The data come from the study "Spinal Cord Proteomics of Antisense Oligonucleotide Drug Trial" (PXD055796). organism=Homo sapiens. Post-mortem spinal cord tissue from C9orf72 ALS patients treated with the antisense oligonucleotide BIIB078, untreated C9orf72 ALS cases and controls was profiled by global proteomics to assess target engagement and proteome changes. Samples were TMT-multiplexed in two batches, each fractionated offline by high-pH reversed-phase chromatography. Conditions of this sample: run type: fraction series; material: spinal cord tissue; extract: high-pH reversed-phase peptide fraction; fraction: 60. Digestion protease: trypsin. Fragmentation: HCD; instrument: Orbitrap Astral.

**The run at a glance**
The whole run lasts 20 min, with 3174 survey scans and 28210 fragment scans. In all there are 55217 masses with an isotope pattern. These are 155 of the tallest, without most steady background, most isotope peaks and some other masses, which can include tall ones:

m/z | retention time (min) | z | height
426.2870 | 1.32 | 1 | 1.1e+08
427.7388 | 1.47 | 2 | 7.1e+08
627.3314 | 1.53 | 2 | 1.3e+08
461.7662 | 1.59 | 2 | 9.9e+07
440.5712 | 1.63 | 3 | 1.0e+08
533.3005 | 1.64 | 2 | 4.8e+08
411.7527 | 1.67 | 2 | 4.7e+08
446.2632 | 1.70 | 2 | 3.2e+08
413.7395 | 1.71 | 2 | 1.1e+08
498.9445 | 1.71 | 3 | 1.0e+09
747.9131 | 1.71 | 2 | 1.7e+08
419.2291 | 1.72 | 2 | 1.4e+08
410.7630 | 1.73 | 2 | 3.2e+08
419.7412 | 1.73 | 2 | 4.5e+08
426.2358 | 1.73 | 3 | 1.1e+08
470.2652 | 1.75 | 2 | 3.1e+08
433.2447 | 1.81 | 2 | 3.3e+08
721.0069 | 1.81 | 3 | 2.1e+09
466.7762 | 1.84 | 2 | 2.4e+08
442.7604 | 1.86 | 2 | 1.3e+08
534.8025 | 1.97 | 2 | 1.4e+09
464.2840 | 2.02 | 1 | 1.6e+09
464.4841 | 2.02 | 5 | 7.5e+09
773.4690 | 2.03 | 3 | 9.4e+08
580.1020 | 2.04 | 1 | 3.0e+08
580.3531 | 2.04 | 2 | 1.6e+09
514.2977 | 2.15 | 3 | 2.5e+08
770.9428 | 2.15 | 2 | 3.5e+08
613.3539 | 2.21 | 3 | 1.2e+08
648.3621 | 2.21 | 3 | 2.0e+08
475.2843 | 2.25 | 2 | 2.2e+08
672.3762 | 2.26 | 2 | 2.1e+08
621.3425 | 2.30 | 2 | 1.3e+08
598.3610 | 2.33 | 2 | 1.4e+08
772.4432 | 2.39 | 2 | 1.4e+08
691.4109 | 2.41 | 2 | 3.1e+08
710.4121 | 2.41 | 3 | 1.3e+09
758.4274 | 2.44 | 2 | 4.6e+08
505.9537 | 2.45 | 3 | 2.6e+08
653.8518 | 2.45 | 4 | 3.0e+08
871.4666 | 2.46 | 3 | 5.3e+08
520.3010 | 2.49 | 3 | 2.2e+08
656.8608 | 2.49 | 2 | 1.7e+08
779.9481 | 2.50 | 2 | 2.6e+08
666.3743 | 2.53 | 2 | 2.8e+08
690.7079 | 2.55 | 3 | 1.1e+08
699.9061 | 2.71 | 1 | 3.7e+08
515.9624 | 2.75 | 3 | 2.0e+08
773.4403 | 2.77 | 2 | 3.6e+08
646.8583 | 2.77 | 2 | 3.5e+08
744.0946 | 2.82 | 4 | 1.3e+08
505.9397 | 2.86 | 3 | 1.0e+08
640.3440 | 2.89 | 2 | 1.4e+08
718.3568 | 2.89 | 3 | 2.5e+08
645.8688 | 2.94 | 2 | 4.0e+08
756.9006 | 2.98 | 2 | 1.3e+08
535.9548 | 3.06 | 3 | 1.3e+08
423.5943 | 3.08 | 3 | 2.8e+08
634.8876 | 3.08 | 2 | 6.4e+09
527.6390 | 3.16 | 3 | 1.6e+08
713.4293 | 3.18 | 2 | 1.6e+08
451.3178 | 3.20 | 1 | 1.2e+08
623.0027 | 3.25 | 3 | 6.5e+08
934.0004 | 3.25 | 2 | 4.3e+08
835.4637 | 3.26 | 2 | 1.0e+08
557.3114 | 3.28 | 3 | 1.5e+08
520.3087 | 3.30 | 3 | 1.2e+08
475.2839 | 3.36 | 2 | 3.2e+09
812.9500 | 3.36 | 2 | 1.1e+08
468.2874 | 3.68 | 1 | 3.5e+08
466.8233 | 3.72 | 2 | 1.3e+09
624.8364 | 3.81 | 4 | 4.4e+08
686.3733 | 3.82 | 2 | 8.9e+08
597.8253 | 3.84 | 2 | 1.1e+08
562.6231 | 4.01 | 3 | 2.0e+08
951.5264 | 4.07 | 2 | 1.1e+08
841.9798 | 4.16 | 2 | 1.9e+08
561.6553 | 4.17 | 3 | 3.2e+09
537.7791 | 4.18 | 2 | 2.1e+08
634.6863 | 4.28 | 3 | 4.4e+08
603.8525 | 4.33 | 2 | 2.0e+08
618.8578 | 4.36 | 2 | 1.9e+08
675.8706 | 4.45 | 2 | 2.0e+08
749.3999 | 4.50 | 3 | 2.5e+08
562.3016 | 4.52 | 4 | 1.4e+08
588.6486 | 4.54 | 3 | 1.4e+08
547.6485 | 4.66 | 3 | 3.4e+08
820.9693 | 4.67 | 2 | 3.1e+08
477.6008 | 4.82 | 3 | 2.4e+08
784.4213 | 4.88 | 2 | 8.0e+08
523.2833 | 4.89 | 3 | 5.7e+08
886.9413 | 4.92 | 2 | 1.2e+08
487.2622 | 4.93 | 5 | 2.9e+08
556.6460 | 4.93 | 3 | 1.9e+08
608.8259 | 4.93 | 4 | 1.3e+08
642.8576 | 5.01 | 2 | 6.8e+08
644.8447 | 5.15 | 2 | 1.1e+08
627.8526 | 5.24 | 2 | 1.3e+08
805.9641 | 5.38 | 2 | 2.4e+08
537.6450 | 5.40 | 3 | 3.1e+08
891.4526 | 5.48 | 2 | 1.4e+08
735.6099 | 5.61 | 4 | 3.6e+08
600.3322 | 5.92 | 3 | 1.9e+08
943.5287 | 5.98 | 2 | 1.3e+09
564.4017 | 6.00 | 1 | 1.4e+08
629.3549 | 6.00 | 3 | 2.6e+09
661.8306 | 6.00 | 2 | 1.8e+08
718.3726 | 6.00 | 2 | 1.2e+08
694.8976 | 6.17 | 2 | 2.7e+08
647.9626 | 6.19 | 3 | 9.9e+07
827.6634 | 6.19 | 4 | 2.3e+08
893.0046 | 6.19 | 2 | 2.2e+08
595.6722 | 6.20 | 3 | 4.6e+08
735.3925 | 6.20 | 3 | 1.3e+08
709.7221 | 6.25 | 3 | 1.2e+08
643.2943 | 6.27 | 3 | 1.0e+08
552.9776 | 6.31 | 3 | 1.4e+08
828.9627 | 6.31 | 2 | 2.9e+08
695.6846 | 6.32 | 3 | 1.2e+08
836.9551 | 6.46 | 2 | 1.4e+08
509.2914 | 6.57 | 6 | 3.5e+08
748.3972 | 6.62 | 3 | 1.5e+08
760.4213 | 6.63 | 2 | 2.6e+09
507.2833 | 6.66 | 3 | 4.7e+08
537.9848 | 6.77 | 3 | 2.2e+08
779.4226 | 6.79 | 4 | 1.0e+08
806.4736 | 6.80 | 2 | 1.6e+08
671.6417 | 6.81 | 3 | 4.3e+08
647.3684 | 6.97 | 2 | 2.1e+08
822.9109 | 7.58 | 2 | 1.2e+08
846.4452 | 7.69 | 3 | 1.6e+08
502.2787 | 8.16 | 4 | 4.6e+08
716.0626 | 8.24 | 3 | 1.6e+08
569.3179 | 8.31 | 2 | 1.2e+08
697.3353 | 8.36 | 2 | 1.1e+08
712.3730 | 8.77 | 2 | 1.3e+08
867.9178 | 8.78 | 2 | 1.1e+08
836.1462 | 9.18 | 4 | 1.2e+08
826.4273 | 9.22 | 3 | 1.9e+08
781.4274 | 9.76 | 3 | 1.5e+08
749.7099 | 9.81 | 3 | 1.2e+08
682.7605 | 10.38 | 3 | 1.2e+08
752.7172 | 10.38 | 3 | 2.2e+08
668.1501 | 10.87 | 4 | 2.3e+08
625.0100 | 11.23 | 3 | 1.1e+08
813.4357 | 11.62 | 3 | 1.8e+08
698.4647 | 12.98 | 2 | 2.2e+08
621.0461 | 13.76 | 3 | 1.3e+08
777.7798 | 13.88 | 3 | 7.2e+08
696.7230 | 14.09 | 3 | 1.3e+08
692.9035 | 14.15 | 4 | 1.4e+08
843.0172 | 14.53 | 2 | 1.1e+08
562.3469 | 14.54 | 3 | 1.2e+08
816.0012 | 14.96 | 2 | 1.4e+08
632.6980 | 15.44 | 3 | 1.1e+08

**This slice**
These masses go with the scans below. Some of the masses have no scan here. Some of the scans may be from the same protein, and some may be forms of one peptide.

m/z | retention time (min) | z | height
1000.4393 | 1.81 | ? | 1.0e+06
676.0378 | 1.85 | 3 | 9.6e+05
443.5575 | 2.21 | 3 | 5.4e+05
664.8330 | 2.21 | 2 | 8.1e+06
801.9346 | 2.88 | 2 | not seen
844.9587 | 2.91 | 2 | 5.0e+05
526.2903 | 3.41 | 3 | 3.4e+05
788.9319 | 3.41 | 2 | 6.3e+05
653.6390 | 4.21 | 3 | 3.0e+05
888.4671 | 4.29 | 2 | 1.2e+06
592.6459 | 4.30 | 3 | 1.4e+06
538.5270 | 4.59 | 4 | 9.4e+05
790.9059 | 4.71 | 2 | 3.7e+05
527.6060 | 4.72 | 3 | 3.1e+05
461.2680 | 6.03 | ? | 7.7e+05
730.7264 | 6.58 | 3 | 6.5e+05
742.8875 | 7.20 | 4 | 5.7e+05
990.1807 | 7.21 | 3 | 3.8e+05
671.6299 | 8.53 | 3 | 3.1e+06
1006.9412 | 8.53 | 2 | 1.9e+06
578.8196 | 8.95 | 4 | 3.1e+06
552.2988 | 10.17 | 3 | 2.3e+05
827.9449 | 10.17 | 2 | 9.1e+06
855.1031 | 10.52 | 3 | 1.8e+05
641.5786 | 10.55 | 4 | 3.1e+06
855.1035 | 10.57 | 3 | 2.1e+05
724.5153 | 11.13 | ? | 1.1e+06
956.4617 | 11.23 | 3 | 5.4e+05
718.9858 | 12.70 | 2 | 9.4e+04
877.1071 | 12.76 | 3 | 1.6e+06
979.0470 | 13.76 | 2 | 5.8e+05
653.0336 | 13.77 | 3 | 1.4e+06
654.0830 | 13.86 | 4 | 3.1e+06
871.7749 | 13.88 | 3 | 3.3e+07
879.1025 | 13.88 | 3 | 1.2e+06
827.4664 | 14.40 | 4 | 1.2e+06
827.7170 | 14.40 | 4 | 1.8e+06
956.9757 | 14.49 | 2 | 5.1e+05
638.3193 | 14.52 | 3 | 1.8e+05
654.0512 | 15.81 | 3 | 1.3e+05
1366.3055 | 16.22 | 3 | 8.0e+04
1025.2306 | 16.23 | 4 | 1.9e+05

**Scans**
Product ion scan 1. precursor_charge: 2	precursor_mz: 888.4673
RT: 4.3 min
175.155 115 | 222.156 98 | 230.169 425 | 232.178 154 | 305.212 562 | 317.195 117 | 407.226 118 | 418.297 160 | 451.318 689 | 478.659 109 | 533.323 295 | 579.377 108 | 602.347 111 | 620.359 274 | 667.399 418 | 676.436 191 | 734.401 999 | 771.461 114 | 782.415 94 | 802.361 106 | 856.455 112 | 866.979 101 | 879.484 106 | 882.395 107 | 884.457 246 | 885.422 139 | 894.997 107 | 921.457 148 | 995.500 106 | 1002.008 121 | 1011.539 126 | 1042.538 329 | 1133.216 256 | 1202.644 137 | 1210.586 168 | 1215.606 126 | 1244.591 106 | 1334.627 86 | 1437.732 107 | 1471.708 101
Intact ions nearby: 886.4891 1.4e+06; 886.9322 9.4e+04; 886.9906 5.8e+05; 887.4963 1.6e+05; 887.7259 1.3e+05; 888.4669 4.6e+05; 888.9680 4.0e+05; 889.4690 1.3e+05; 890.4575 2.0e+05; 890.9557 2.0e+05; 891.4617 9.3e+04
ID: [TMTpro]-IDSNPYDTDK[TMTpro]
How sure: very strong
Annotated peaks:
451.32 → y1
667.40 → y3
782.42 → y4
1042.54 → y6
418.30 → b1
533.32 → b2
620.36 → b3
734.40 → b4
1210.59 → b8
602.35 → b3-H2O
305.21 → tag ion

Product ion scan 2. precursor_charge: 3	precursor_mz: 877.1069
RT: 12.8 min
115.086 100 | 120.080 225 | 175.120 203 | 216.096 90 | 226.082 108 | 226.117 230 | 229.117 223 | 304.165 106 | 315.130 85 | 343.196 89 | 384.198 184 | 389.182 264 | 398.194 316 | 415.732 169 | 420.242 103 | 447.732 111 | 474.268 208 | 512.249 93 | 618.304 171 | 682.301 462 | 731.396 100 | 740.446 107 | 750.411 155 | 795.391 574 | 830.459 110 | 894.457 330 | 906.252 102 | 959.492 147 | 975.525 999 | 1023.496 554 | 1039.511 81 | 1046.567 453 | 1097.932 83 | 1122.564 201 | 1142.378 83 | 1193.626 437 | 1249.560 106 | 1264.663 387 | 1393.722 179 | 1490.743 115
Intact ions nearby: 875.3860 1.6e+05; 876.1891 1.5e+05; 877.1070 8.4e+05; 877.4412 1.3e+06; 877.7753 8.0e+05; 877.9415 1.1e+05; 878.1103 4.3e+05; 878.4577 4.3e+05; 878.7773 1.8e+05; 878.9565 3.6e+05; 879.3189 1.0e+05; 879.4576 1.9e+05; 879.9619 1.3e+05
ID: [TMTpro]-DM[Oxidation]DLVEVNEAFAPQYLAVER
How sure: very strong
Annotated peaks:
175.12 → y1
304.17 → y2
474.27 → y4
750.41 → y6
975.53 → y8
1046.57 → y9
1193.63 → y10
1264.66 → y11
1393.72 → y12
420.24 → b1
682.30 → b3
795.39 → b4
894.46 → b5
1023.50 → b6
1122.56 → b7
1490.74 → y13-NH3
618.30 → b3-CH4SO
830.46 → b5-CH4SO
226.12 → PQ internal
229.12 → DL internal
315.13 → NEA internal
389.18 → PQY internal
120.08 → F immonium

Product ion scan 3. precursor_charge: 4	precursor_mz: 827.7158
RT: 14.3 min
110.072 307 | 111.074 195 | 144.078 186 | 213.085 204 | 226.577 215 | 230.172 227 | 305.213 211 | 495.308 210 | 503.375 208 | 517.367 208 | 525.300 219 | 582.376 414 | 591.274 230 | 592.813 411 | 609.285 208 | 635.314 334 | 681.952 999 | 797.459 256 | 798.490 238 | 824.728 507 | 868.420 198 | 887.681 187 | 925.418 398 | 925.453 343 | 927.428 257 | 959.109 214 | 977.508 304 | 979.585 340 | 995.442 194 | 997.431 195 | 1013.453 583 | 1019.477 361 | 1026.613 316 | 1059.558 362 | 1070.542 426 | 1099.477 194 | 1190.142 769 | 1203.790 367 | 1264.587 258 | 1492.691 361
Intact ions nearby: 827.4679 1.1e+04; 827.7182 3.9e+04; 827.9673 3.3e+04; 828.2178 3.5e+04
ID: none found

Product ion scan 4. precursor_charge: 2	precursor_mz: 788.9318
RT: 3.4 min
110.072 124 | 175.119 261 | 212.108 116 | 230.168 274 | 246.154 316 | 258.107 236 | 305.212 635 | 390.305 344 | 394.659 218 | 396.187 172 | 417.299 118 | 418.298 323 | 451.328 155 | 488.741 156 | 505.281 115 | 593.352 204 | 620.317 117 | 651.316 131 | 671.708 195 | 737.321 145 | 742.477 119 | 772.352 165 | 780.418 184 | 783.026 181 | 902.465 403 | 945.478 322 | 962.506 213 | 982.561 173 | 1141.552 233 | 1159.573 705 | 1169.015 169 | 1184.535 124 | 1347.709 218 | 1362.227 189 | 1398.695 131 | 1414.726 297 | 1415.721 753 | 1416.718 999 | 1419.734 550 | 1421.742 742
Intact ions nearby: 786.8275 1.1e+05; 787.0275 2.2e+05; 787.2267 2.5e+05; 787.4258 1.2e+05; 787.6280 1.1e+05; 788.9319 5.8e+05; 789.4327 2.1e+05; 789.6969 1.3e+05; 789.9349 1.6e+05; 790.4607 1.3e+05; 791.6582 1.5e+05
ID: [TMTpro]-IQELQASQEAR
How sure: strong
Annotated peaks:
175.12 → y1
246.15 → y2
902.47 → y8
1159.57 → y10
418.30 → b1
772.35 → y7-NH3
1141.55 → y10-H2O
390.31 → a1
780.42 → precursor-NH3^2+
305.21 → tag ion

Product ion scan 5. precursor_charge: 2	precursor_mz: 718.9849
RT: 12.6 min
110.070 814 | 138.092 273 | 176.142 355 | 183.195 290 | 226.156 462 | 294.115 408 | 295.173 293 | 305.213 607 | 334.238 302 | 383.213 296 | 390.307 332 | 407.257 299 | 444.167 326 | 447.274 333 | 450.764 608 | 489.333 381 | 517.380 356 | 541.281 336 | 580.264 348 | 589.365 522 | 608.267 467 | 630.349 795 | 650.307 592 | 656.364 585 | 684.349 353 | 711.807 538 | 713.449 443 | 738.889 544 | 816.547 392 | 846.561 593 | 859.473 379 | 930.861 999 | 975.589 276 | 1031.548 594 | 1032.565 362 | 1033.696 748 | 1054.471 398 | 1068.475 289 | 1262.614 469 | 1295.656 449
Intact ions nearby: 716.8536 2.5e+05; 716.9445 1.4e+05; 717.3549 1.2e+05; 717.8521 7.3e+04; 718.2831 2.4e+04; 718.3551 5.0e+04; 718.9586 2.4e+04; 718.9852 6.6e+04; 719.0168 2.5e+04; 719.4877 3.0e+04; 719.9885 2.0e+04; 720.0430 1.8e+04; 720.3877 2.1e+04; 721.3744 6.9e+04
ID: [TMTpro]-VLSVIGLK[TMTpro]
How sure: strong
Annotated peaks:
1033.70 → y7
816.55 → b5
305.21 → tag ion

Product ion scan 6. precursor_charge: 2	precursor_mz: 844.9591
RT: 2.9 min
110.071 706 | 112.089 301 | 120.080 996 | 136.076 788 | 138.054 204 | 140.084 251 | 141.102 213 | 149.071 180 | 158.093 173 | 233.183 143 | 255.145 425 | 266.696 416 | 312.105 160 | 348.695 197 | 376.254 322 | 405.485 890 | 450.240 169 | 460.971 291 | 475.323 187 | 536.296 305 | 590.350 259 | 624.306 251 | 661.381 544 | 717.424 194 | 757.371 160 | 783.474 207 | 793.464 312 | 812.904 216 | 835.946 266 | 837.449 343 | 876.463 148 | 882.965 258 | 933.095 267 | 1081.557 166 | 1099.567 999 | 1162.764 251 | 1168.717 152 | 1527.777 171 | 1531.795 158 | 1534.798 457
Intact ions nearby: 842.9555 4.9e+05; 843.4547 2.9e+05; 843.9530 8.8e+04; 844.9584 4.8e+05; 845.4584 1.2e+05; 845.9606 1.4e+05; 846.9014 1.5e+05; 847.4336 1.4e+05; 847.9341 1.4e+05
ID: [TMTpro]-AVDAPPSSVTSTPR
How sure: strong
Annotated peaks:
1099.57 → y11
376.25 → b1
475.32 → b2
590.35 → b3
661.38 → b4
158.09 → y1-NH3
255.15 → y2-NH3
1081.56 → y11-H2O
112.09 → R-NH3 immonium

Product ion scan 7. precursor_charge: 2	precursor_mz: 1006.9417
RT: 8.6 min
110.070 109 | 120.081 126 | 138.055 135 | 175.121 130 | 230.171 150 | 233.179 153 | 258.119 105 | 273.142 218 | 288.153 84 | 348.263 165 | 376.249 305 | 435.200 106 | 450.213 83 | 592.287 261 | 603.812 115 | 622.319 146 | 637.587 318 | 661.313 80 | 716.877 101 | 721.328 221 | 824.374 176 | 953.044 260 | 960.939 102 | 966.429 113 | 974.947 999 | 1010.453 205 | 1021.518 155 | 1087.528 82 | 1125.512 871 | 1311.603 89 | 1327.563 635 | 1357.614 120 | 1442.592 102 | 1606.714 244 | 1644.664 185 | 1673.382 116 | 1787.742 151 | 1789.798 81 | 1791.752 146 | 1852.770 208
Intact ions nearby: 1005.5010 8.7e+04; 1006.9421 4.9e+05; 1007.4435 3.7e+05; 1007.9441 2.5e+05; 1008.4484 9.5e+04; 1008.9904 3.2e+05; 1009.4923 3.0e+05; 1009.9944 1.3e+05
ID: [TMTpro]-AMDSDWFAENYM[Oxidation]GR
How sure: strong
Annotated peaks:
175.12 → y1
376.25 → b1
622.32 → b3
824.37 → b5
1010.45 → b6
1357.61 → b9
721.33 → y6-CH4SO
1125.51 → y9-CH4SO
1327.56 → y11-CH4SO
1442.59 → y12-CH4SO
348.26 → a1
974.95 → precursor-CH4SO^2+
120.08 → F immonium

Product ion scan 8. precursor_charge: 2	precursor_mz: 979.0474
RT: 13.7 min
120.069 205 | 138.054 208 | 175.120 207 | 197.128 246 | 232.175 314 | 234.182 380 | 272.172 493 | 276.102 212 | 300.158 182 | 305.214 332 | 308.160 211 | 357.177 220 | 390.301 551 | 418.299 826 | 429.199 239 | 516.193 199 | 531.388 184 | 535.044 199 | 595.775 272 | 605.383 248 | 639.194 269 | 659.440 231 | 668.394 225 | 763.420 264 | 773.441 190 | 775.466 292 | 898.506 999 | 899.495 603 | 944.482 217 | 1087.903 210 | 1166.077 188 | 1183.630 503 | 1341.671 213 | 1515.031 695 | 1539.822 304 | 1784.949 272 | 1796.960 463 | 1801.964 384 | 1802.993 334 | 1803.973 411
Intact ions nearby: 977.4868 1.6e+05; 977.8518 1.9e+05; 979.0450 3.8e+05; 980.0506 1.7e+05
ID: [TMTpro]-ILQDVADEEIAALPR
How sure: very strong
Annotated peaks:
175.12 → y1
272.17 → y2
898.51 → y8
1183.63 → y11
1539.82 → y14
418.30 → b1
531.39 → b2
659.44 → b3
390.30 → a1
357.18 → LQD internal
305.21 → tag ion

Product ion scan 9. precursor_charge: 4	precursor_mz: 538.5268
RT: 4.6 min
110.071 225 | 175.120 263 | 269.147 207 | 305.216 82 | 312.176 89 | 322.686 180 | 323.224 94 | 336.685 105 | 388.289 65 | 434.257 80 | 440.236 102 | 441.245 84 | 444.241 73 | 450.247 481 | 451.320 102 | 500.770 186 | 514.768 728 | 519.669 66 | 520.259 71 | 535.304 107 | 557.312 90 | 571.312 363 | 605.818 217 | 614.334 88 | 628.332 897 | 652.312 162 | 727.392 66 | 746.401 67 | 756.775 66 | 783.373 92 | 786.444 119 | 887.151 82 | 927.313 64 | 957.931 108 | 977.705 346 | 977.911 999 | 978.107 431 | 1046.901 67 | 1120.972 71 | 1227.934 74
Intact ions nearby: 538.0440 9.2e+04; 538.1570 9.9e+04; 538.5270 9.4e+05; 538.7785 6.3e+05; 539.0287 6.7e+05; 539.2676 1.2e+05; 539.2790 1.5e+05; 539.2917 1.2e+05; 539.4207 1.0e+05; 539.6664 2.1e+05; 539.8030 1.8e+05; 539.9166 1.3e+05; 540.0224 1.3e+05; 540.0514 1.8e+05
ID: [TMTpro]-ETHLNELNIMDPQHR
How sure: very strong
Annotated peaks:
175.12 → y1
312.18 → y2
440.24 → y3
269.15 → y4^2+
652.31 → y5
434.26 → b1
535.30 → b2
336.69 → b3^2+
450.25 → b5^2+
514.77 → b6^2+
571.31 → b7^2+
628.33 → b8^2+
520.26 → y4-NH3
441.25 → b5-H2O^2+
110.07 → H immonium
305.22 → tag ion

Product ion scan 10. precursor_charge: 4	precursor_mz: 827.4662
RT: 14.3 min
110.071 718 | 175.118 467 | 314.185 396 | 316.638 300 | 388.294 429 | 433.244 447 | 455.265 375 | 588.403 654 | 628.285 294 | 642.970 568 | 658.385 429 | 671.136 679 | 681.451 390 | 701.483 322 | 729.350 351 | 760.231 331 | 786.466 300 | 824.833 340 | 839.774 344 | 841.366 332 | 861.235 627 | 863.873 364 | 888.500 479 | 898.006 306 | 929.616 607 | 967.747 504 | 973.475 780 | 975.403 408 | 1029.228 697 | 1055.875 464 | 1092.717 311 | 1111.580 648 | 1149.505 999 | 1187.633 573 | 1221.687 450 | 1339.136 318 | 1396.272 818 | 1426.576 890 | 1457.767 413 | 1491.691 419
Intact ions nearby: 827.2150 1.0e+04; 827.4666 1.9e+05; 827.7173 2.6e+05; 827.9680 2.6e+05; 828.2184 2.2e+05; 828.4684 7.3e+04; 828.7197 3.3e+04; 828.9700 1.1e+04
ID: [TMTpro]-VLALLDK[TMTpro]PPFLTQLHSC[Carbamidomethyl]FQTVDR
How sure: strong
Annotated peaks:
175.12 → y1
1149.51 → y9
1491.69 → y12
973.48 → y16^2+
588.40 → b3
701.48 → b4
681.45 → b7^2+
455.27 → PPFL internal
110.07 → H immonium

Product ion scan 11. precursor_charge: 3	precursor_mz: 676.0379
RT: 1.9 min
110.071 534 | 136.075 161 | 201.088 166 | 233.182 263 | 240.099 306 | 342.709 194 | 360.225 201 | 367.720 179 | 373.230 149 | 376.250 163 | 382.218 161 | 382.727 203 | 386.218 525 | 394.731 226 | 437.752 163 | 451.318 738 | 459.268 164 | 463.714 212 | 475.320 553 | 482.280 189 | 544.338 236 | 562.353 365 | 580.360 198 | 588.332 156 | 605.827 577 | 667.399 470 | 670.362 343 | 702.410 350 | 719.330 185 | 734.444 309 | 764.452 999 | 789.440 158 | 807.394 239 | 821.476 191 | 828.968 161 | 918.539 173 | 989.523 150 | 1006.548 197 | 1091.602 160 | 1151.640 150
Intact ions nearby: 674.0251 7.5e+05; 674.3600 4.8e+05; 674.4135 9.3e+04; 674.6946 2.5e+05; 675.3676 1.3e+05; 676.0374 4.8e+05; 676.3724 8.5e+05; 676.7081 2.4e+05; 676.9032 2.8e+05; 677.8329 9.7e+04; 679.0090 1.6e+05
ID: [TMTpro]-AVSR[Deamidated]SAEQQPSEK[TMTpro]
How sure: strong
Annotated peaks:
451.32 → y1
580.36 → y2
667.40 → y3
764.45 → y4
382.73 → y4^2+
376.25 → b1
475.32 → b2
562.35 → b3
360.23 → b4^2+
1006.55 → b7
437.75 → y5-H2O^2+
544.34 → b3-H2O
702.41 → b4-NH3
789.44 → b5-NH3
394.73 → b5-H2O^2+
989.52 → b7-NH3
670.36 → precursor-NH3^3+
201.09 → AE internal

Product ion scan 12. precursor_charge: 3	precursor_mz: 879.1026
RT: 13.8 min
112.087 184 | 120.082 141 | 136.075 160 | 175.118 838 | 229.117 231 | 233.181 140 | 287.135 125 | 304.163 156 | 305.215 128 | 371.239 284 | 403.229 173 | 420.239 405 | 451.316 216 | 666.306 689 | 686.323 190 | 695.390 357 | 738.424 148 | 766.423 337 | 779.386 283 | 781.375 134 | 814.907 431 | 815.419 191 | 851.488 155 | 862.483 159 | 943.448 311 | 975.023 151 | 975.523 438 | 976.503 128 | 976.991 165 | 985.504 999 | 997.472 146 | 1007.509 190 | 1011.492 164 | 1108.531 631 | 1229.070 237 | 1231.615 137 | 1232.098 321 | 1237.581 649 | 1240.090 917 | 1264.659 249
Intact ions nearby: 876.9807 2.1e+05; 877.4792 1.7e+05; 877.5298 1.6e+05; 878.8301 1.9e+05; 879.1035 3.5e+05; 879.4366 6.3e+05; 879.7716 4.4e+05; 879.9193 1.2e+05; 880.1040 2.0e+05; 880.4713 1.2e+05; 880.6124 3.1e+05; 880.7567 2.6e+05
ID: [TMTpro]-DMDLVEVNEAFAPQYLAVER + a sodium ion in place of a proton (+21.982 Da) (site open)
How sure: weak
Annotated peaks:
175.12 → y1
304.16 → y2
403.23 → y3
975.52 → y8
1264.66 → y11
814.91 → y14^2+
985.50 → y17^2+
1108.53 → y19^2+
420.24 → b1
666.31 → b3
779.39 → b4
1007.51 → b6
287.14 → y2-NH3
976.50 → y17-H2O^2+
976.99 → y17-NH3^2+
229.12 → DL internal
112.09 → R-NH3 immonium
120.08 → F immonium
136.08 → Y immonium
305.22 → tag ion

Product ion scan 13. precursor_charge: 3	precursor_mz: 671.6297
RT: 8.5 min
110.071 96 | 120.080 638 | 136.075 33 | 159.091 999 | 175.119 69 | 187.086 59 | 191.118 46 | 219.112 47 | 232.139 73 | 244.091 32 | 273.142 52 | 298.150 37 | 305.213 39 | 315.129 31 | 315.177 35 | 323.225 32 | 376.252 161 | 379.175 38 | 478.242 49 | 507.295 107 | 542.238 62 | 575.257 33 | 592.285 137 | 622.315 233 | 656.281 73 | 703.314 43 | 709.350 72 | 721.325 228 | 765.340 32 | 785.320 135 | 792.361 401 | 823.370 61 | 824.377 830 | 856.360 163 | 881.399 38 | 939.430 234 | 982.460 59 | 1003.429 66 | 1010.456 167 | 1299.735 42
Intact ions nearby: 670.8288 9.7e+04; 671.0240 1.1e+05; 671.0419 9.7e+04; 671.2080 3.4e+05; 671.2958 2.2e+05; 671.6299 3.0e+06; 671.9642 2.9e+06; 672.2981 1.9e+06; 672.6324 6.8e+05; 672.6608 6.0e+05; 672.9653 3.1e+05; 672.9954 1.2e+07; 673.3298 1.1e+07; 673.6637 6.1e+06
Same neutral mass as scan 7, at another charge and at about the same time. Recurring here: that scan's b1, b3, b5, b6 and y1.
ID: [TMTpro]-AMDSDWFAENYM[Oxidation]GR
How sure: very strong
Annotated peaks:
175.12 → y1
232.14 → y2
379.18 → y3
542.24 → y4
656.28 → y5
785.32 → y6
856.36 → y7
1003.43 → y8
376.25 → b1
507.30 → b2
622.32 → b3
709.35 → b4
824.38 → b5
1010.46 → b6
315.18 → y3-CH4SO
478.24 → y4-CH4SO
592.29 → y5-CH4SO
721.33 → y6-CH4SO
792.36 → y7-CH4SO
939.43 → y8-CH4SO
982.46 → a6
191.12 → FA-CO internal
219.11 → FA internal
244.09 → EN internal
315.13 → AEN internal
120.08 → F immonium
136.08 → Y immonium
159.09 → W immonium
305.21 → tag ion

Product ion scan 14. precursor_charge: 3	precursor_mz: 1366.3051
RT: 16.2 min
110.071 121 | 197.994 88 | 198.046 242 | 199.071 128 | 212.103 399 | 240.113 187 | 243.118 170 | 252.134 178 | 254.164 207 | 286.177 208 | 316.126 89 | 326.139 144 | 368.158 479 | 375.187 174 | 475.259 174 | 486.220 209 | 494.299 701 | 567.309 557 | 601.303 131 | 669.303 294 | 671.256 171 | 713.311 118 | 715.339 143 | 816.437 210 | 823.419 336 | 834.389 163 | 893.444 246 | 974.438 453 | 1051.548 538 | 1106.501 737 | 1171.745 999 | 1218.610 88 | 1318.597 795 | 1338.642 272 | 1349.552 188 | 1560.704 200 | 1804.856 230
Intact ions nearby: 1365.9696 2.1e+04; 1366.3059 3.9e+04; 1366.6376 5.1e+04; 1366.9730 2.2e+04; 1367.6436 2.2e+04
ID: [TMTpro]-TQC[Carbamidomethyl]QAWEELEDQLPNFLEELPDC[Carbamidomethyl]PC[Carbamidomethyl]TLTQAR picked at isotope +1
How sure: weak
Annotated peaks:
475.26 → y4
1106.50 → y9
1560.70 → y13
893.44 → b5

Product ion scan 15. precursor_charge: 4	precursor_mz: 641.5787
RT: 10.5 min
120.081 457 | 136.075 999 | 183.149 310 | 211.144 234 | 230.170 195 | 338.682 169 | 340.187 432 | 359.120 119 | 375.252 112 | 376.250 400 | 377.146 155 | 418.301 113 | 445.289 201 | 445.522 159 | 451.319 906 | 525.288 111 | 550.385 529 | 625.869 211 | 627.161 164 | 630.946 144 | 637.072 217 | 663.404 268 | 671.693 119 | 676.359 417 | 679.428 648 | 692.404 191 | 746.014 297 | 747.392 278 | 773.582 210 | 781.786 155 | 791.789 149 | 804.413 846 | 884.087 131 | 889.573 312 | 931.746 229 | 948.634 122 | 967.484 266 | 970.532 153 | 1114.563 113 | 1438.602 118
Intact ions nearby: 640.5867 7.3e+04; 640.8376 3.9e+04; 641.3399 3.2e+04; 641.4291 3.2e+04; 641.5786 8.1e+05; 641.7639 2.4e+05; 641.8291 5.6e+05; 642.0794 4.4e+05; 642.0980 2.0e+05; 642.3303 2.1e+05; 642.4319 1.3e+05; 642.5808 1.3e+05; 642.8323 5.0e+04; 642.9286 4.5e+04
ID: [TMTpro]-AANDAGYFNDEMAPIEVK[TMTpro]
How sure: very strong
Annotated peaks:
451.32 → y1
550.39 → y2
679.43 → y3
889.57 → y5
445.29 → y5^2+
376.25 → b1
676.36 → b4
747.39 → b5
804.41 → b6
967.48 → b7
1114.56 → b8
637.07 → precursor-H2O^4+
183.15 → PI-CO internal
211.14 → PI internal
340.19 → PIE internal
359.12 → NDE internal
377.15 → FND internal
120.08 → F immonium
136.08 → Y immonium

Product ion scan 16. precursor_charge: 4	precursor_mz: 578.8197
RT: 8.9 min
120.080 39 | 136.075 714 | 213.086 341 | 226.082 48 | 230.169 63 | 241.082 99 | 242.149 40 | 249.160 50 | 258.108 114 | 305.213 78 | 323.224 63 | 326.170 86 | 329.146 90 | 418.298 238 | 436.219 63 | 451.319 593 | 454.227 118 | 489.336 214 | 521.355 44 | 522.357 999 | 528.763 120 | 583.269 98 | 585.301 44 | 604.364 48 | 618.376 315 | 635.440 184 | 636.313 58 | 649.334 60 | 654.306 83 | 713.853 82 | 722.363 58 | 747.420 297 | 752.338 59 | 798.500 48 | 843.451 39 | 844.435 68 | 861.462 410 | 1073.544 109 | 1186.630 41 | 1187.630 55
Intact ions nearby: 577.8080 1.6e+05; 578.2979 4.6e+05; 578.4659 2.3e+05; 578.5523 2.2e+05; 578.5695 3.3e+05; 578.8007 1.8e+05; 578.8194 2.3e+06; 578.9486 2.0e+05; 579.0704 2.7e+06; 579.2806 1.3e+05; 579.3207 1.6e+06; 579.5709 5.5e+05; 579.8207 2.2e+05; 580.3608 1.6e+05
ID: [TMTpro]-LAEENPDLQEAYIAK[TMTpro]
How sure: very strong
Annotated peaks:
451.32 → y1
522.36 → y2
635.44 → y3
798.50 → y4
418.30 → b1
489.34 → b2
618.38 → b3
747.42 → b4
861.46 → b5
1073.54 → b7
1186.63 → b8
843.45 → b5-H2O
844.44 → b5-NH3
213.09 → PD internal
242.15 → LQ internal
258.11 → QE internal
326.17 → PDL internal
329.15 → QEA internal
454.23 → PDLQ internal
583.27 → PDLQE internal
654.31 → PDLQEA internal
136.08 → Y immonium
305.21 → tag ion
1187.63 → b8 iso1

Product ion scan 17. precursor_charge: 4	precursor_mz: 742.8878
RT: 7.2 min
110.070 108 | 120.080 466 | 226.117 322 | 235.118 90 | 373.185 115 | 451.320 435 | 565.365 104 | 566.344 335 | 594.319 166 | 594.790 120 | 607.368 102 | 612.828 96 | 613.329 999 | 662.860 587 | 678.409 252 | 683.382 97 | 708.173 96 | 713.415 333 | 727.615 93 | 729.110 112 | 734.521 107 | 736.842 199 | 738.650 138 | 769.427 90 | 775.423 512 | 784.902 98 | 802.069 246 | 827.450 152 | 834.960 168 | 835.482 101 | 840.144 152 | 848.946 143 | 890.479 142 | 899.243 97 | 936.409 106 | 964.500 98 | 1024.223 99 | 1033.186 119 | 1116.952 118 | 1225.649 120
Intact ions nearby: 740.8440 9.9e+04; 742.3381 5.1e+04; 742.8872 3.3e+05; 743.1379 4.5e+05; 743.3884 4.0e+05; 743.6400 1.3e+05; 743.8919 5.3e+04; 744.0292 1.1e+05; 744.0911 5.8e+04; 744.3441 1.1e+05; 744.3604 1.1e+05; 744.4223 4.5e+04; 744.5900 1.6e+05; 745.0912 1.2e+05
ID: [TMTpro]-EK[TMTpro]EDDVPQFTSAGENFDK[TMTpro]
How sure: strong
Annotated peaks:
451.32 → y1
566.34 → y2
713.42 → y3
827.45 → y4
1225.65 → b5
613.33 → b5^2+
662.86 → b6^2+
775.42 → b8^2+
848.95 → b9^2+
890.48 → b10-H2O^2+
226.12 → PQ internal
373.19 → PQF internal
120.08 → F immonium

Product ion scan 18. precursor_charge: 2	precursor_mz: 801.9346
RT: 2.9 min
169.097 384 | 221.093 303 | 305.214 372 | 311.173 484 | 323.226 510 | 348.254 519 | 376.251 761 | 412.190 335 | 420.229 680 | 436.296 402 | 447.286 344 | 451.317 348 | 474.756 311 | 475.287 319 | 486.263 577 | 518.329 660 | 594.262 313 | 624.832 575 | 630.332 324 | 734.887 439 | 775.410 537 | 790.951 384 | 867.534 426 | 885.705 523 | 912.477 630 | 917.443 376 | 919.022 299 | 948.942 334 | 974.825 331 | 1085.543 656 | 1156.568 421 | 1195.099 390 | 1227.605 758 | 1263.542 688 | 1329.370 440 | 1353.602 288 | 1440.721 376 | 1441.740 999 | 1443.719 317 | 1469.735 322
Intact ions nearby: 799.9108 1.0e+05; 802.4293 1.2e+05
ID: [TMTpro]-AAAPAPVSEAVC[Carbamidomethyl]R
How sure: weak
Annotated peaks:
917.44 → y8
1085.54 → y10
1156.57 → y11
1227.61 → y12
376.25 → b1
447.29 → b2
518.33 → b3
348.25 → a1
305.21 → tag ion

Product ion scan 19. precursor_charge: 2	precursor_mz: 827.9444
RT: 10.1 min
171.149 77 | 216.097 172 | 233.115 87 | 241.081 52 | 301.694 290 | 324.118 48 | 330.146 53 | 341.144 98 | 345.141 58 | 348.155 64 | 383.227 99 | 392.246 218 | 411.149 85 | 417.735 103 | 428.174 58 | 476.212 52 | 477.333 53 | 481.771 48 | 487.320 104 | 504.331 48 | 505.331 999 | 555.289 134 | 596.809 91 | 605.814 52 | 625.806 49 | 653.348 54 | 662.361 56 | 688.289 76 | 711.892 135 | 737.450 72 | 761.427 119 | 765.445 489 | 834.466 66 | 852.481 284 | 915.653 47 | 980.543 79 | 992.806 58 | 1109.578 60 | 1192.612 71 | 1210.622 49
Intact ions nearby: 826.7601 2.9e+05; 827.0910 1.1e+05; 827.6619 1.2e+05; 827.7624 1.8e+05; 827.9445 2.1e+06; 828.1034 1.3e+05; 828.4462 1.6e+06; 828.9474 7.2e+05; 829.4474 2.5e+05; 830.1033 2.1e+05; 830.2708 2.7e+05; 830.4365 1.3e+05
ID: [TMTpro]-SIPYSQETLVVD
How sure: very strong
Annotated peaks:
233.12 → y2
392.25 → b1
505.33 → b2
765.45 → b4
852.48 → b5
980.54 → b6
1109.58 → b7
1210.62 → b8
487.32 → b2-H2O
834.47 → b5-H2O
1192.61 → b8-H2O
477.33 → a2
737.45 → a4
216.10 → SQ internal
330.15 → PYS-H2O internal
345.14 → SQE internal
348.16 → PYS internal
476.21 → PYSQ internal

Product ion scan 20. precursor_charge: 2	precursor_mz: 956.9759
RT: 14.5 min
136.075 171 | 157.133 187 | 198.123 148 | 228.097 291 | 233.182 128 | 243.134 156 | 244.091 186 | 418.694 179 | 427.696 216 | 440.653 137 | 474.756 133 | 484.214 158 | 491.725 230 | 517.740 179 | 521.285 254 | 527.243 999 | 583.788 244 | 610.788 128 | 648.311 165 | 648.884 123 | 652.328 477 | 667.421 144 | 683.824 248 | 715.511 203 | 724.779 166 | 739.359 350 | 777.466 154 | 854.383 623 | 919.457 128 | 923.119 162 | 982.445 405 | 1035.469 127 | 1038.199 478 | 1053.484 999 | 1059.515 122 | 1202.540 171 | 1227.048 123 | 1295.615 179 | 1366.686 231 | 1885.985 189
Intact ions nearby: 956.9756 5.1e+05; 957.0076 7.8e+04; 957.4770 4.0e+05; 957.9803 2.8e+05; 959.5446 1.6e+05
ID: [TMTpro]-DTMSDQALEALSASLG
How sure: strong
Annotated peaks:
521.29 → b2
652.33 → b3
739.36 → b4
854.38 → b5
982.45 → b6
1053.48 → b7
1295.62 → b9
1035.47 → b7-H2O

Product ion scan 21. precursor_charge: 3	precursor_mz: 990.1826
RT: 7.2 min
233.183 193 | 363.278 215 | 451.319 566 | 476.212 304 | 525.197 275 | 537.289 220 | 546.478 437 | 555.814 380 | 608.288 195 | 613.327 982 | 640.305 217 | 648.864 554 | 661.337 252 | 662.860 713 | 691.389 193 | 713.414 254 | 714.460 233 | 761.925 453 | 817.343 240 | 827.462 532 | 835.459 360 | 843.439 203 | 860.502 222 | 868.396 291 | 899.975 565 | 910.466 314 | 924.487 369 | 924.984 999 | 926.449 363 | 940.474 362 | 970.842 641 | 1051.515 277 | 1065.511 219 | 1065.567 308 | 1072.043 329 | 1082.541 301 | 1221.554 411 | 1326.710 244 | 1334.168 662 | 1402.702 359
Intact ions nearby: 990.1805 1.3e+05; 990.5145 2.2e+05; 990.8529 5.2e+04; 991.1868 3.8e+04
Same neutral mass as scan 17, in a different charge state and at about the same time. Shared peaks include scan 17's b5^2+, b6^2+, y1, y3 and y4.
ID: [TMTpro]-EK[TMTpro]EDDVPQFTSAGENFDK[TMTpro]
How sure: strong
Annotated peaks:
451.32 → y1
713.41 → y3
827.46 → y4
555.81 → b4^2+
613.33 → b5^2+
662.86 → b6^2+

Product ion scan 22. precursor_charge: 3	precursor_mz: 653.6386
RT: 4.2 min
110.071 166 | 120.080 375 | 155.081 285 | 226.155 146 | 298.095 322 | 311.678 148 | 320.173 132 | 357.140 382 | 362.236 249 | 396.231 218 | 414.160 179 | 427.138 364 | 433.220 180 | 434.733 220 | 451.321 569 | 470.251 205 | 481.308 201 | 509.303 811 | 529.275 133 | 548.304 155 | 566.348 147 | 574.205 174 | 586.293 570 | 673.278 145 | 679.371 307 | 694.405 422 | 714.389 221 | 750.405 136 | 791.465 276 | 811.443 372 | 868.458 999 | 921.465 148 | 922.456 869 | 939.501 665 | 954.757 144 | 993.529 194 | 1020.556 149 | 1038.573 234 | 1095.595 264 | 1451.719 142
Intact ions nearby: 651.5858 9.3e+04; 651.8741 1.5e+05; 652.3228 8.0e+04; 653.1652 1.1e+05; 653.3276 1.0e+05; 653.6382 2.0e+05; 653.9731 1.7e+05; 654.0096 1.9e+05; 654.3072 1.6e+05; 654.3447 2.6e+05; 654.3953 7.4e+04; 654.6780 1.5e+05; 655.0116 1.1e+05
ID: C[Carbamidomethyl]HEFVTFSC[Carbamidomethyl]PGADK[TMTpro]
How sure: very strong
Annotated peaks:
451.32 → y1
566.35 → y2
694.41 → y4
791.47 → y5
396.23 → y5^2+
298.10 → b2
427.14 → b3
574.21 → b4
673.28 → b5
110.07 → H immonium
120.08 → F immonium

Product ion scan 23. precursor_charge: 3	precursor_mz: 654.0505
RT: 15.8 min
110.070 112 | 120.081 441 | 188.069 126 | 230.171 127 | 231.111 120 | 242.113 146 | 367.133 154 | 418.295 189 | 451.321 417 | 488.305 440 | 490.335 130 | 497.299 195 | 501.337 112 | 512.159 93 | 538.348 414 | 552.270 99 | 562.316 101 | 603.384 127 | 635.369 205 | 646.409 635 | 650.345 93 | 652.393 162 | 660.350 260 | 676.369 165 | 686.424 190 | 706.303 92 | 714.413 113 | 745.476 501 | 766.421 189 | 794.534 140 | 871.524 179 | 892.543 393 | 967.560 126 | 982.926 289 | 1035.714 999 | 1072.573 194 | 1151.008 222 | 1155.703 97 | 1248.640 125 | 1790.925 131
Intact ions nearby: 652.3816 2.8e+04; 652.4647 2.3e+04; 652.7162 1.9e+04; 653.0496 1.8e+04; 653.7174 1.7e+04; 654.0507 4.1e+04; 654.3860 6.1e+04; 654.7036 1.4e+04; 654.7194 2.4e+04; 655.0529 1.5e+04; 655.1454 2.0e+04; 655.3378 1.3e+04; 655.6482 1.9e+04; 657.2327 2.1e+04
ID: [TMTpro]-LEVVFTALMNSK[TMTpro]
How sure: very strong
Annotated peaks:
451.32 → y1
538.35 → y2
652.39 → y3
967.56 → y6
418.30 → b1
646.41 → b3
745.48 → b4
892.54 → b5
635.37 → y3-NH3
766.42 → y4-NH3
120.08 → F immonium

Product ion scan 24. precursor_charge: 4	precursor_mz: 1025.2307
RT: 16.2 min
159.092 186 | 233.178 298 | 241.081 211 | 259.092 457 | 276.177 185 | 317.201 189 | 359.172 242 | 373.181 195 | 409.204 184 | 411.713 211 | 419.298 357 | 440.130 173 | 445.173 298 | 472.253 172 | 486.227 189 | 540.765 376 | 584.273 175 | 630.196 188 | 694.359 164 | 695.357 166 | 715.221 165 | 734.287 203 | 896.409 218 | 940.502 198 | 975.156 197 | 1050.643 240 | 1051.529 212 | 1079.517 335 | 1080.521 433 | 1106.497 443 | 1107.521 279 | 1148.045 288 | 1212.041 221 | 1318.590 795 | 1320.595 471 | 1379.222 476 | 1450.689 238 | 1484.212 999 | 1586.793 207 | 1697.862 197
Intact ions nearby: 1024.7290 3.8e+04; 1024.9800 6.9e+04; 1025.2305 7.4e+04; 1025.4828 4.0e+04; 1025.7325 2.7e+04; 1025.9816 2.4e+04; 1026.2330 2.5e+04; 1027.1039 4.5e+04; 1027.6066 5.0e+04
ID: [TMTpro]-TQC[Carbamidomethyl]QAWEELEDQLPNFLEELPDC[Carbamidomethyl]PC[Carbamidomethyl]TLTQAR picked at isotope +2
How sure: weak
Annotated peaks:
1106.50 → y9
1318.59 → y11
694.36 → b3
1079.52 → b6
1450.69 → b9
1320.60 → b8-NH3
1051.53 → a6
359.17 → PNF internal
445.17 → WEE internal
472.25 → LPNF internal
630.20 → PDC[Carbamidomethyl]PC[Carbamidomethyl] internal
159.09 → W immonium
695.36 → b3 iso1
1080.52 → b6 iso1

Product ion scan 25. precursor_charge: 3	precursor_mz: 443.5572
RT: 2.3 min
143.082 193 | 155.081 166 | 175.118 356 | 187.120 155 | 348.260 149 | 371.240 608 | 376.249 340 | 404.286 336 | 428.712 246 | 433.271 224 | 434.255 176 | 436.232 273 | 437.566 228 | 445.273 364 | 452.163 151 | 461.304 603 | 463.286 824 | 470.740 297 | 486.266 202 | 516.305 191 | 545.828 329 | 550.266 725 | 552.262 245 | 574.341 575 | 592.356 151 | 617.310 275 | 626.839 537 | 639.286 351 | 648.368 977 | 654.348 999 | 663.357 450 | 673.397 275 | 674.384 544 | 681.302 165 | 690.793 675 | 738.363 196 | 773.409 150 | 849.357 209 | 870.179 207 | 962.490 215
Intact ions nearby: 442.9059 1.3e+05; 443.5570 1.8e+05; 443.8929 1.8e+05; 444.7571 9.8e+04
ID: [TMTpro]-ASANMDLM[Oxidation]R
How sure: very strong
Annotated peaks:
175.12 → y1
550.27 → y4
681.30 → y5
376.25 → b1
463.29 → b2
648.37 → b4
371.24 → y3-CH4SO
486.27 → y4-CH4SO
617.31 → y5-CH4SO
849.36 → y7-NH3
445.27 → b2-H2O
516.31 → b3-H2O
348.26 → a1

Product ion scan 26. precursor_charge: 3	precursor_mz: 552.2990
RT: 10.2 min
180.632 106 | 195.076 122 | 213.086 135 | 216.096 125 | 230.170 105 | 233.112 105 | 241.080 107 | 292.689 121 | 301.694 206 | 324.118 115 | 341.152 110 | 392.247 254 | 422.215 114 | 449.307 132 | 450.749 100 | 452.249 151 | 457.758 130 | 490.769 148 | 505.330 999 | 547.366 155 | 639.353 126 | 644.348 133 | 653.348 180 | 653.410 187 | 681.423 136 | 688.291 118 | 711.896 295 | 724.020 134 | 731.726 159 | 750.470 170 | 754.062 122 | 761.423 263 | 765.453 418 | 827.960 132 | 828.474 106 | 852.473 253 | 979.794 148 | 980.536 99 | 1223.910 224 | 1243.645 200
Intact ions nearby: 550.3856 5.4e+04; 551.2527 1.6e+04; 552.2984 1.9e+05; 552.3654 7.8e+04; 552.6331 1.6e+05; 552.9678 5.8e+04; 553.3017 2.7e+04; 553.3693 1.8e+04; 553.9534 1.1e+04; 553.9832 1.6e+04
Same neutral mass as scan 19, at another charge and at about the same time. Shared peaks include scan 19's b1, b2, b4, b5, b6 and y2.
ID: [TMTpro]-SIPYSQETLVVD
How sure: very strong
Annotated peaks:
233.11 → y2
392.25 → b1
505.33 → b2
765.45 → b4
852.47 → b5
980.54 → b6

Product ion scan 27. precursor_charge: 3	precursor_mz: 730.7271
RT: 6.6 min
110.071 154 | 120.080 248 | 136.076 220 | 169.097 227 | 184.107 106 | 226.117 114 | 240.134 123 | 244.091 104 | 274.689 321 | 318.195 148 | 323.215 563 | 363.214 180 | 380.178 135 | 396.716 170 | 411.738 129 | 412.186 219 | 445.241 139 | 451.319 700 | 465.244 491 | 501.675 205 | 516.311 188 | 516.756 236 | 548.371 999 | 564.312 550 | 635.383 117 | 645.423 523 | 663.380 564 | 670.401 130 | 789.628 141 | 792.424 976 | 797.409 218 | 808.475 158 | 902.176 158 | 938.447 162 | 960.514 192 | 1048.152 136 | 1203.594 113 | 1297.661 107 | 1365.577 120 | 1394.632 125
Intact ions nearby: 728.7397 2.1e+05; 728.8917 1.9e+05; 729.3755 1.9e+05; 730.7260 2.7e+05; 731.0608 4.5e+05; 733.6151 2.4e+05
ID: [TMTpro]-C[Carbamidomethyl]VVEPAAGDLDNPPK[TMTpro]
How sure: very strong
Annotated peaks:
451.32 → y1
548.37 → y2
274.69 → y2^2+
645.42 → y3
323.22 → y3^2+
465.24 → b1
564.31 → b2
663.38 → b3
792.42 → b4
960.51 → b6
1203.59 → b9
635.38 → a3
169.10 → PA internal
240.13 → PAA internal
244.09 → AGD internal

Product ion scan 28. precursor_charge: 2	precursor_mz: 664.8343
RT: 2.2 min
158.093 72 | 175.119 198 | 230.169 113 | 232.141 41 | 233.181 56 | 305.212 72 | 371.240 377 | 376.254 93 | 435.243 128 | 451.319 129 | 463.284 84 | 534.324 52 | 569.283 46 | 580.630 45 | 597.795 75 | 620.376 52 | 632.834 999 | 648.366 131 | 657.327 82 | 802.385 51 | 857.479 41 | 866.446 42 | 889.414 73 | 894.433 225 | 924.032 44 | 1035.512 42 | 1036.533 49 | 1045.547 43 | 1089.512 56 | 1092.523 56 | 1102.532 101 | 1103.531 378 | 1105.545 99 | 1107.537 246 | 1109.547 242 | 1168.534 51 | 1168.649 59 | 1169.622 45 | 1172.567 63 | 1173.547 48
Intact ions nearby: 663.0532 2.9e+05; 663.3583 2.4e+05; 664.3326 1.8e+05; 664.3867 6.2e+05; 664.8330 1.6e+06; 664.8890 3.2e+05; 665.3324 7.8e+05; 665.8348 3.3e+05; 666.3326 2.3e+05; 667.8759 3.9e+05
The same neutral mass as scan 25, in a different charge state and at about the same time. The peaks in common include that scan's b1, b2, b4 and y1.
ID: [TMTpro]-ASANMDLM[Oxidation]R
How sure: very strong
Annotated peaks:
175.12 → y1
435.24 → y3
376.25 → b1
463.28 → b2
534.32 → b3
648.37 → b4
894.43 → b6
158.09 → y1-NH3
371.24 → y3-CH4SO
802.39 → y7-CH4SO
866.45 → a6
632.83 → precursor-CH4SO^2+

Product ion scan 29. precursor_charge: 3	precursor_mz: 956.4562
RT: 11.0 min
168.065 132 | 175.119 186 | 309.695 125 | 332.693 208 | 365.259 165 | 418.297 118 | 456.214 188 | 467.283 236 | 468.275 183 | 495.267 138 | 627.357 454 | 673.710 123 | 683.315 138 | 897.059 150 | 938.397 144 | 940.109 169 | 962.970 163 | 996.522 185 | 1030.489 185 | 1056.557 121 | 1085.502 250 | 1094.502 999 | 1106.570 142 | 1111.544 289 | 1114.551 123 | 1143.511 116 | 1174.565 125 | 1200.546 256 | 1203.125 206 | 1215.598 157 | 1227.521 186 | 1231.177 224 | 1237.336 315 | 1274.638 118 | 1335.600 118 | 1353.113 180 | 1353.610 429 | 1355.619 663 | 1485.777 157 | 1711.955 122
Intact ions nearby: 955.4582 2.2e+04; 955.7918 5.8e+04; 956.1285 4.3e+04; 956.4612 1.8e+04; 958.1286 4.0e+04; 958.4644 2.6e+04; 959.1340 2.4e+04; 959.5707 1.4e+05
ID: [TMTpro]-YPDQWIVPGGGMEPEEEPGGAAVR, carrying a sodium ion in place of a proton (+21.982 Da) at an undetermined site
How sure: very weak
Annotated peaks:
175.12 → y1
627.36 → y7
1111.54 → y11
1030.49 → y20^2+
1094.50 → y21^2+
1200.55 → y23^2+
468.28 → b1
1085.50 → y21-H2O^2+
1143.51 → y22-NH3^2+

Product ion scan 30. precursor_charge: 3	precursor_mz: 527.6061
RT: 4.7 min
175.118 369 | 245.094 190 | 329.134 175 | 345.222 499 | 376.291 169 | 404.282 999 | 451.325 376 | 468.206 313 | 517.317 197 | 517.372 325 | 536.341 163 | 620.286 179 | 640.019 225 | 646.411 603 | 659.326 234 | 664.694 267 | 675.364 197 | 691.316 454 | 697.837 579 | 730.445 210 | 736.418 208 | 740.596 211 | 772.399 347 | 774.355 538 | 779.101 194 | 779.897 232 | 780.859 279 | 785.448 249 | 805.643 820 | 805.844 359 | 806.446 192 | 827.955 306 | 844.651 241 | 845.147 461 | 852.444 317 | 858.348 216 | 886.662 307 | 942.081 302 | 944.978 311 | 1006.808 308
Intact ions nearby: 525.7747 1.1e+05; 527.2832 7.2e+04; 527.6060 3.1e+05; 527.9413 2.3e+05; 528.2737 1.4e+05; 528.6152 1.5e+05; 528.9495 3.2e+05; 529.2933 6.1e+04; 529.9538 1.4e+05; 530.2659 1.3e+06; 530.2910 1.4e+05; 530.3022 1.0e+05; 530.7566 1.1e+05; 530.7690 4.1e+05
ID: [TMTpro]-VIEPM[Oxidation]AC[Carbamidomethyl]DGLR
How sure: very strong
Annotated peaks:
175.12 → y1
345.22 → y3
620.29 → y5
691.32 → y6
468.21 → y8^2+
404.28 → b1
517.37 → b2
646.41 → b3
774.36 → y7-CH4SO
376.29 → a1

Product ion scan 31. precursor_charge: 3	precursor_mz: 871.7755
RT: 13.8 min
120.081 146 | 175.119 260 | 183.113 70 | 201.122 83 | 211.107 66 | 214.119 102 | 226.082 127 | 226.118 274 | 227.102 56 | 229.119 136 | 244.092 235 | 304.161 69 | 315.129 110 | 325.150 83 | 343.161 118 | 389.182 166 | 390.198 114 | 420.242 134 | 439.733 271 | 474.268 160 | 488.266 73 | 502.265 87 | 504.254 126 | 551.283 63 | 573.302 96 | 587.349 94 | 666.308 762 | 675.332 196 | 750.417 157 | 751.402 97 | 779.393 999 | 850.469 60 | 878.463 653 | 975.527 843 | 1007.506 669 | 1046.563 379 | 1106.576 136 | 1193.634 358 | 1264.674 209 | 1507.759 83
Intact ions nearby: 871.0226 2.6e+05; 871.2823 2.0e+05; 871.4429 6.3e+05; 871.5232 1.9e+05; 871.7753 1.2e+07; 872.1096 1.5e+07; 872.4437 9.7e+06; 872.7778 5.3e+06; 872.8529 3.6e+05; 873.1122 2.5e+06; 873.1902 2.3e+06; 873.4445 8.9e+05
Relative to scan 2, the neutral mass is about 15.99 Da lighter. The peaks in common include scan 2's y1, y2, y4, y6, y8, y9, y10 and y11. Shifted by that mass: that scan's b3 to 666.31, b4 to 779.39, b5 to 878.46, b6 to 1007.51, b7 to 1106.58.
ID: [TMTpro]-DMDLVEVNEAFAPQYLAVER
How sure: very strong
Annotated peaks:
175.12 → y1
304.16 → y2
474.27 → y4
587.35 → y5
750.42 → y6
975.53 → y8
488.27 → y8^2+
1046.56 → y9
1193.63 → y10
1264.67 → y11
1507.76 → y13
420.24 → b1
551.28 → b2
666.31 → b3
779.39 → b4
878.46 → b5
1007.51 → b6
1106.58 → b7
751.40 → a4
850.47 → a5
201.12 → DL-CO internal
214.12 → VN internal
226.08 → NE-H2O internal
226.12 → PQ internal
229.12 → DL internal
244.09 → NE internal
315.13 → NEA internal
325.15 → EVN-H2O internal
343.16 → EVN internal
389.18 → PQY internal
502.27 → PQYL internal
573.30 → PQYLA internal
120.08 → F immonium

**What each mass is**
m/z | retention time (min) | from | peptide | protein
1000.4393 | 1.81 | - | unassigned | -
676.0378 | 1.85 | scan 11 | [TMTpro]-AVSR[Deamidated]SAEQQPSEK[TMTpro] | CAST
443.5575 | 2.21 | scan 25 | [TMTpro]-ASANMDLM[Oxidation]R | LAP3
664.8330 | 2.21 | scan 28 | [TMTpro]-ASANMDLM[Oxidation]R | LAP3
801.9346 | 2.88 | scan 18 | [TMTpro]-AAAPAPVSEAVC[Carbamidomethyl]R (only a guess) | CAST, if the peptide is right
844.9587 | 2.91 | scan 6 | [TMTpro]-AVDAPPSSVTSTPR | CLIP3
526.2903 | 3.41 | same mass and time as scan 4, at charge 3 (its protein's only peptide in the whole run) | [TMTpro]-IQELQASQEAR | MAD1L1 (rests on one peptide)
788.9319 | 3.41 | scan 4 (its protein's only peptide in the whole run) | [TMTpro]-IQELQASQEAR | MAD1L1 (rests on one peptide)
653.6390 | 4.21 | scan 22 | C[Carbamidomethyl]HEFVTFSC[Carbamidomethyl]PGADK[TMTpro] | PRKCA (or a close relative)
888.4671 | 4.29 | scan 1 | [TMTpro]-IDSNPYDTDK[TMTpro] | NSF
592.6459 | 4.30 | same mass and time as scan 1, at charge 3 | [TMTpro]-IDSNPYDTDK[TMTpro] | NSF
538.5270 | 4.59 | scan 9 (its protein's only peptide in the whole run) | [TMTpro]-ETHLNELNIMDPQHR | SASH3 (rests on one peptide)
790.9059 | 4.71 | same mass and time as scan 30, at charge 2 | [TMTpro]-VIEPM[Oxidation]AC[Carbamidomethyl]DGLR | ATP2B4 (or a close relative)
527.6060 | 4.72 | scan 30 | [TMTpro]-VIEPM[Oxidation]AC[Carbamidomethyl]DGLR | ATP2B4 (or a close relative)
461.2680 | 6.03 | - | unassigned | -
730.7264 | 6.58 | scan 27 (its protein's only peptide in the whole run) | [TMTpro]-C[Carbamidomethyl]VVEPAAGDLDNPPK[TMTpro] | ITPR3 (rests on one peptide)
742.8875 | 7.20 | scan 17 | [TMTpro]-EK[TMTpro]EDDVPQFTSAGENFDK[TMTpro] | LAP3
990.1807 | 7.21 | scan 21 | [TMTpro]-EK[TMTpro]EDDVPQFTSAGENFDK[TMTpro] | LAP3
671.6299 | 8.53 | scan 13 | [TMTpro]-AMDSDWFAENYM[Oxidation]GR | HADHB
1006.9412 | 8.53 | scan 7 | [TMTpro]-AMDSDWFAENYM[Oxidation]GR | HADHB
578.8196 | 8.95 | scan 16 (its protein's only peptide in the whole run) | [TMTpro]-LAEENPDLQEAYIAK[TMTpro] | GDAP1 (rests on one peptide)
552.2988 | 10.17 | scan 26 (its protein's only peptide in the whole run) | [TMTpro]-SIPYSQETLVVD | APLNR (rests on one peptide)
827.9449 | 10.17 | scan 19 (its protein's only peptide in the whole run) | [TMTpro]-SIPYSQETLVVD | APLNR (rests on one peptide)
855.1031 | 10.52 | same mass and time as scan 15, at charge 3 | [TMTpro]-AANDAGYFNDEMAPIEVK[TMTpro] | ACAA2
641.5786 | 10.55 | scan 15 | [TMTpro]-AANDAGYFNDEMAPIEVK[TMTpro] | ACAA2
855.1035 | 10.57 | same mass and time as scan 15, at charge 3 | [TMTpro]-AANDAGYFNDEMAPIEVK[TMTpro] | ACAA2
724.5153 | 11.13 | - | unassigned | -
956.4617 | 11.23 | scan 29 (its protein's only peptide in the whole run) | [TMTpro]-YPDQWIVPGGGMEPEEEPGGAAVR plus a sodium ion in place of a proton (+21.982 Da), site not determined (only a guess) | NUDT4 (or a close relative), if the peptide is right (rests on one peptide)
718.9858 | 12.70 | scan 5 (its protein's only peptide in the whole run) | [TMTpro]-VLSVIGLK[TMTpro] | ALG8 (rests on one peptide)
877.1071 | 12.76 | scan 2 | [TMTpro]-DM[Oxidation]DLVEVNEAFAPQYLAVER | ACAA2
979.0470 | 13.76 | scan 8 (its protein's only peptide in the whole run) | [TMTpro]-ILQDVADEEIAALPR | MRPS14 (rests on one peptide)
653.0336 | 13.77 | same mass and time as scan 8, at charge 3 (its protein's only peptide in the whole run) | [TMTpro]-ILQDVADEEIAALPR | MRPS14 (rests on one peptide)
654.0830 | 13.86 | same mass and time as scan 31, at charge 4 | [TMTpro]-DMDLVEVNEAFAPQYLAVER | ACAA2
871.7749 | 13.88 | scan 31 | [TMTpro]-DMDLVEVNEAFAPQYLAVER | ACAA2
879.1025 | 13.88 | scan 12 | [TMTpro]-DMDLVEVNEAFAPQYLAVER with a sodium ion in place of a proton (+21.982 Da) (unlocalised) (only a guess) | ACAA2, if the peptide is right
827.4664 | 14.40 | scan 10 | [TMTpro]-VLALLDK[TMTpro]PPFLTQLHSC[Carbamidomethyl]FQTVDR | PRKCA
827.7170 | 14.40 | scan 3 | unassigned | -
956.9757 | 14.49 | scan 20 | [TMTpro]-DTMSDQALEALSASLG | CAST
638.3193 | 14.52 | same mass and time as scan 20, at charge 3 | [TMTpro]-DTMSDQALEALSASLG | CAST
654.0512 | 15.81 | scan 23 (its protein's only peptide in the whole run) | [TMTpro]-LEVVFTALMNSK[TMTpro] | CETP (rests on one peptide)
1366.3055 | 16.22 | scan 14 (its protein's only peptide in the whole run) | [TMTpro]-TQC[Carbamidomethyl]QAWEELEDQLPNFLEELPDC[Carbamidomethyl]PC[Carbamidomethyl]TLTQAR picked at isotope +1 (uncertain) | SUSD2, if the peptide is right (rests on one peptide)
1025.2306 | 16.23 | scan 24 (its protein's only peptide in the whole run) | [TMTpro]-TQC[Carbamidomethyl]QAWEELEDQLPNFLEELPDC[Carbamidomethyl]PC[Carbamidomethyl]TLTQAR picked at isotope +2 (uncertain) | SUSD2, if the peptide is right (rests on one peptide)

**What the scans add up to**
- Scans 2, 15 and 31: 2 peptides of 3-ketoacyl-CoA thiolase, mitochondrial (ACAA2, P42765). These scans cover residues 192-209 and 313-332 of its 397 residues. Scan 12 may belong here too.
- Scans 10 and 22: 2 peptides of Protein kinase C alpha type (PRKCA, P17252). These scans cover residues 78-91 and 390-412 of its 672 residues. 1 of the peptides could also come from a close relative.
- Scans 11 and 20: 2 peptides of Calpastatin (CAST, P20810). These scans cover residues 83-95 and 284-299 of its 708 residues. Scan 18 may belong here too.
- Scans 17, 21, 25 and 28: 2 peptides of Cytosol aminopeptidase (LAP3, P28838). These scans cover residues 44-61 and 295-303 of its 519 residues.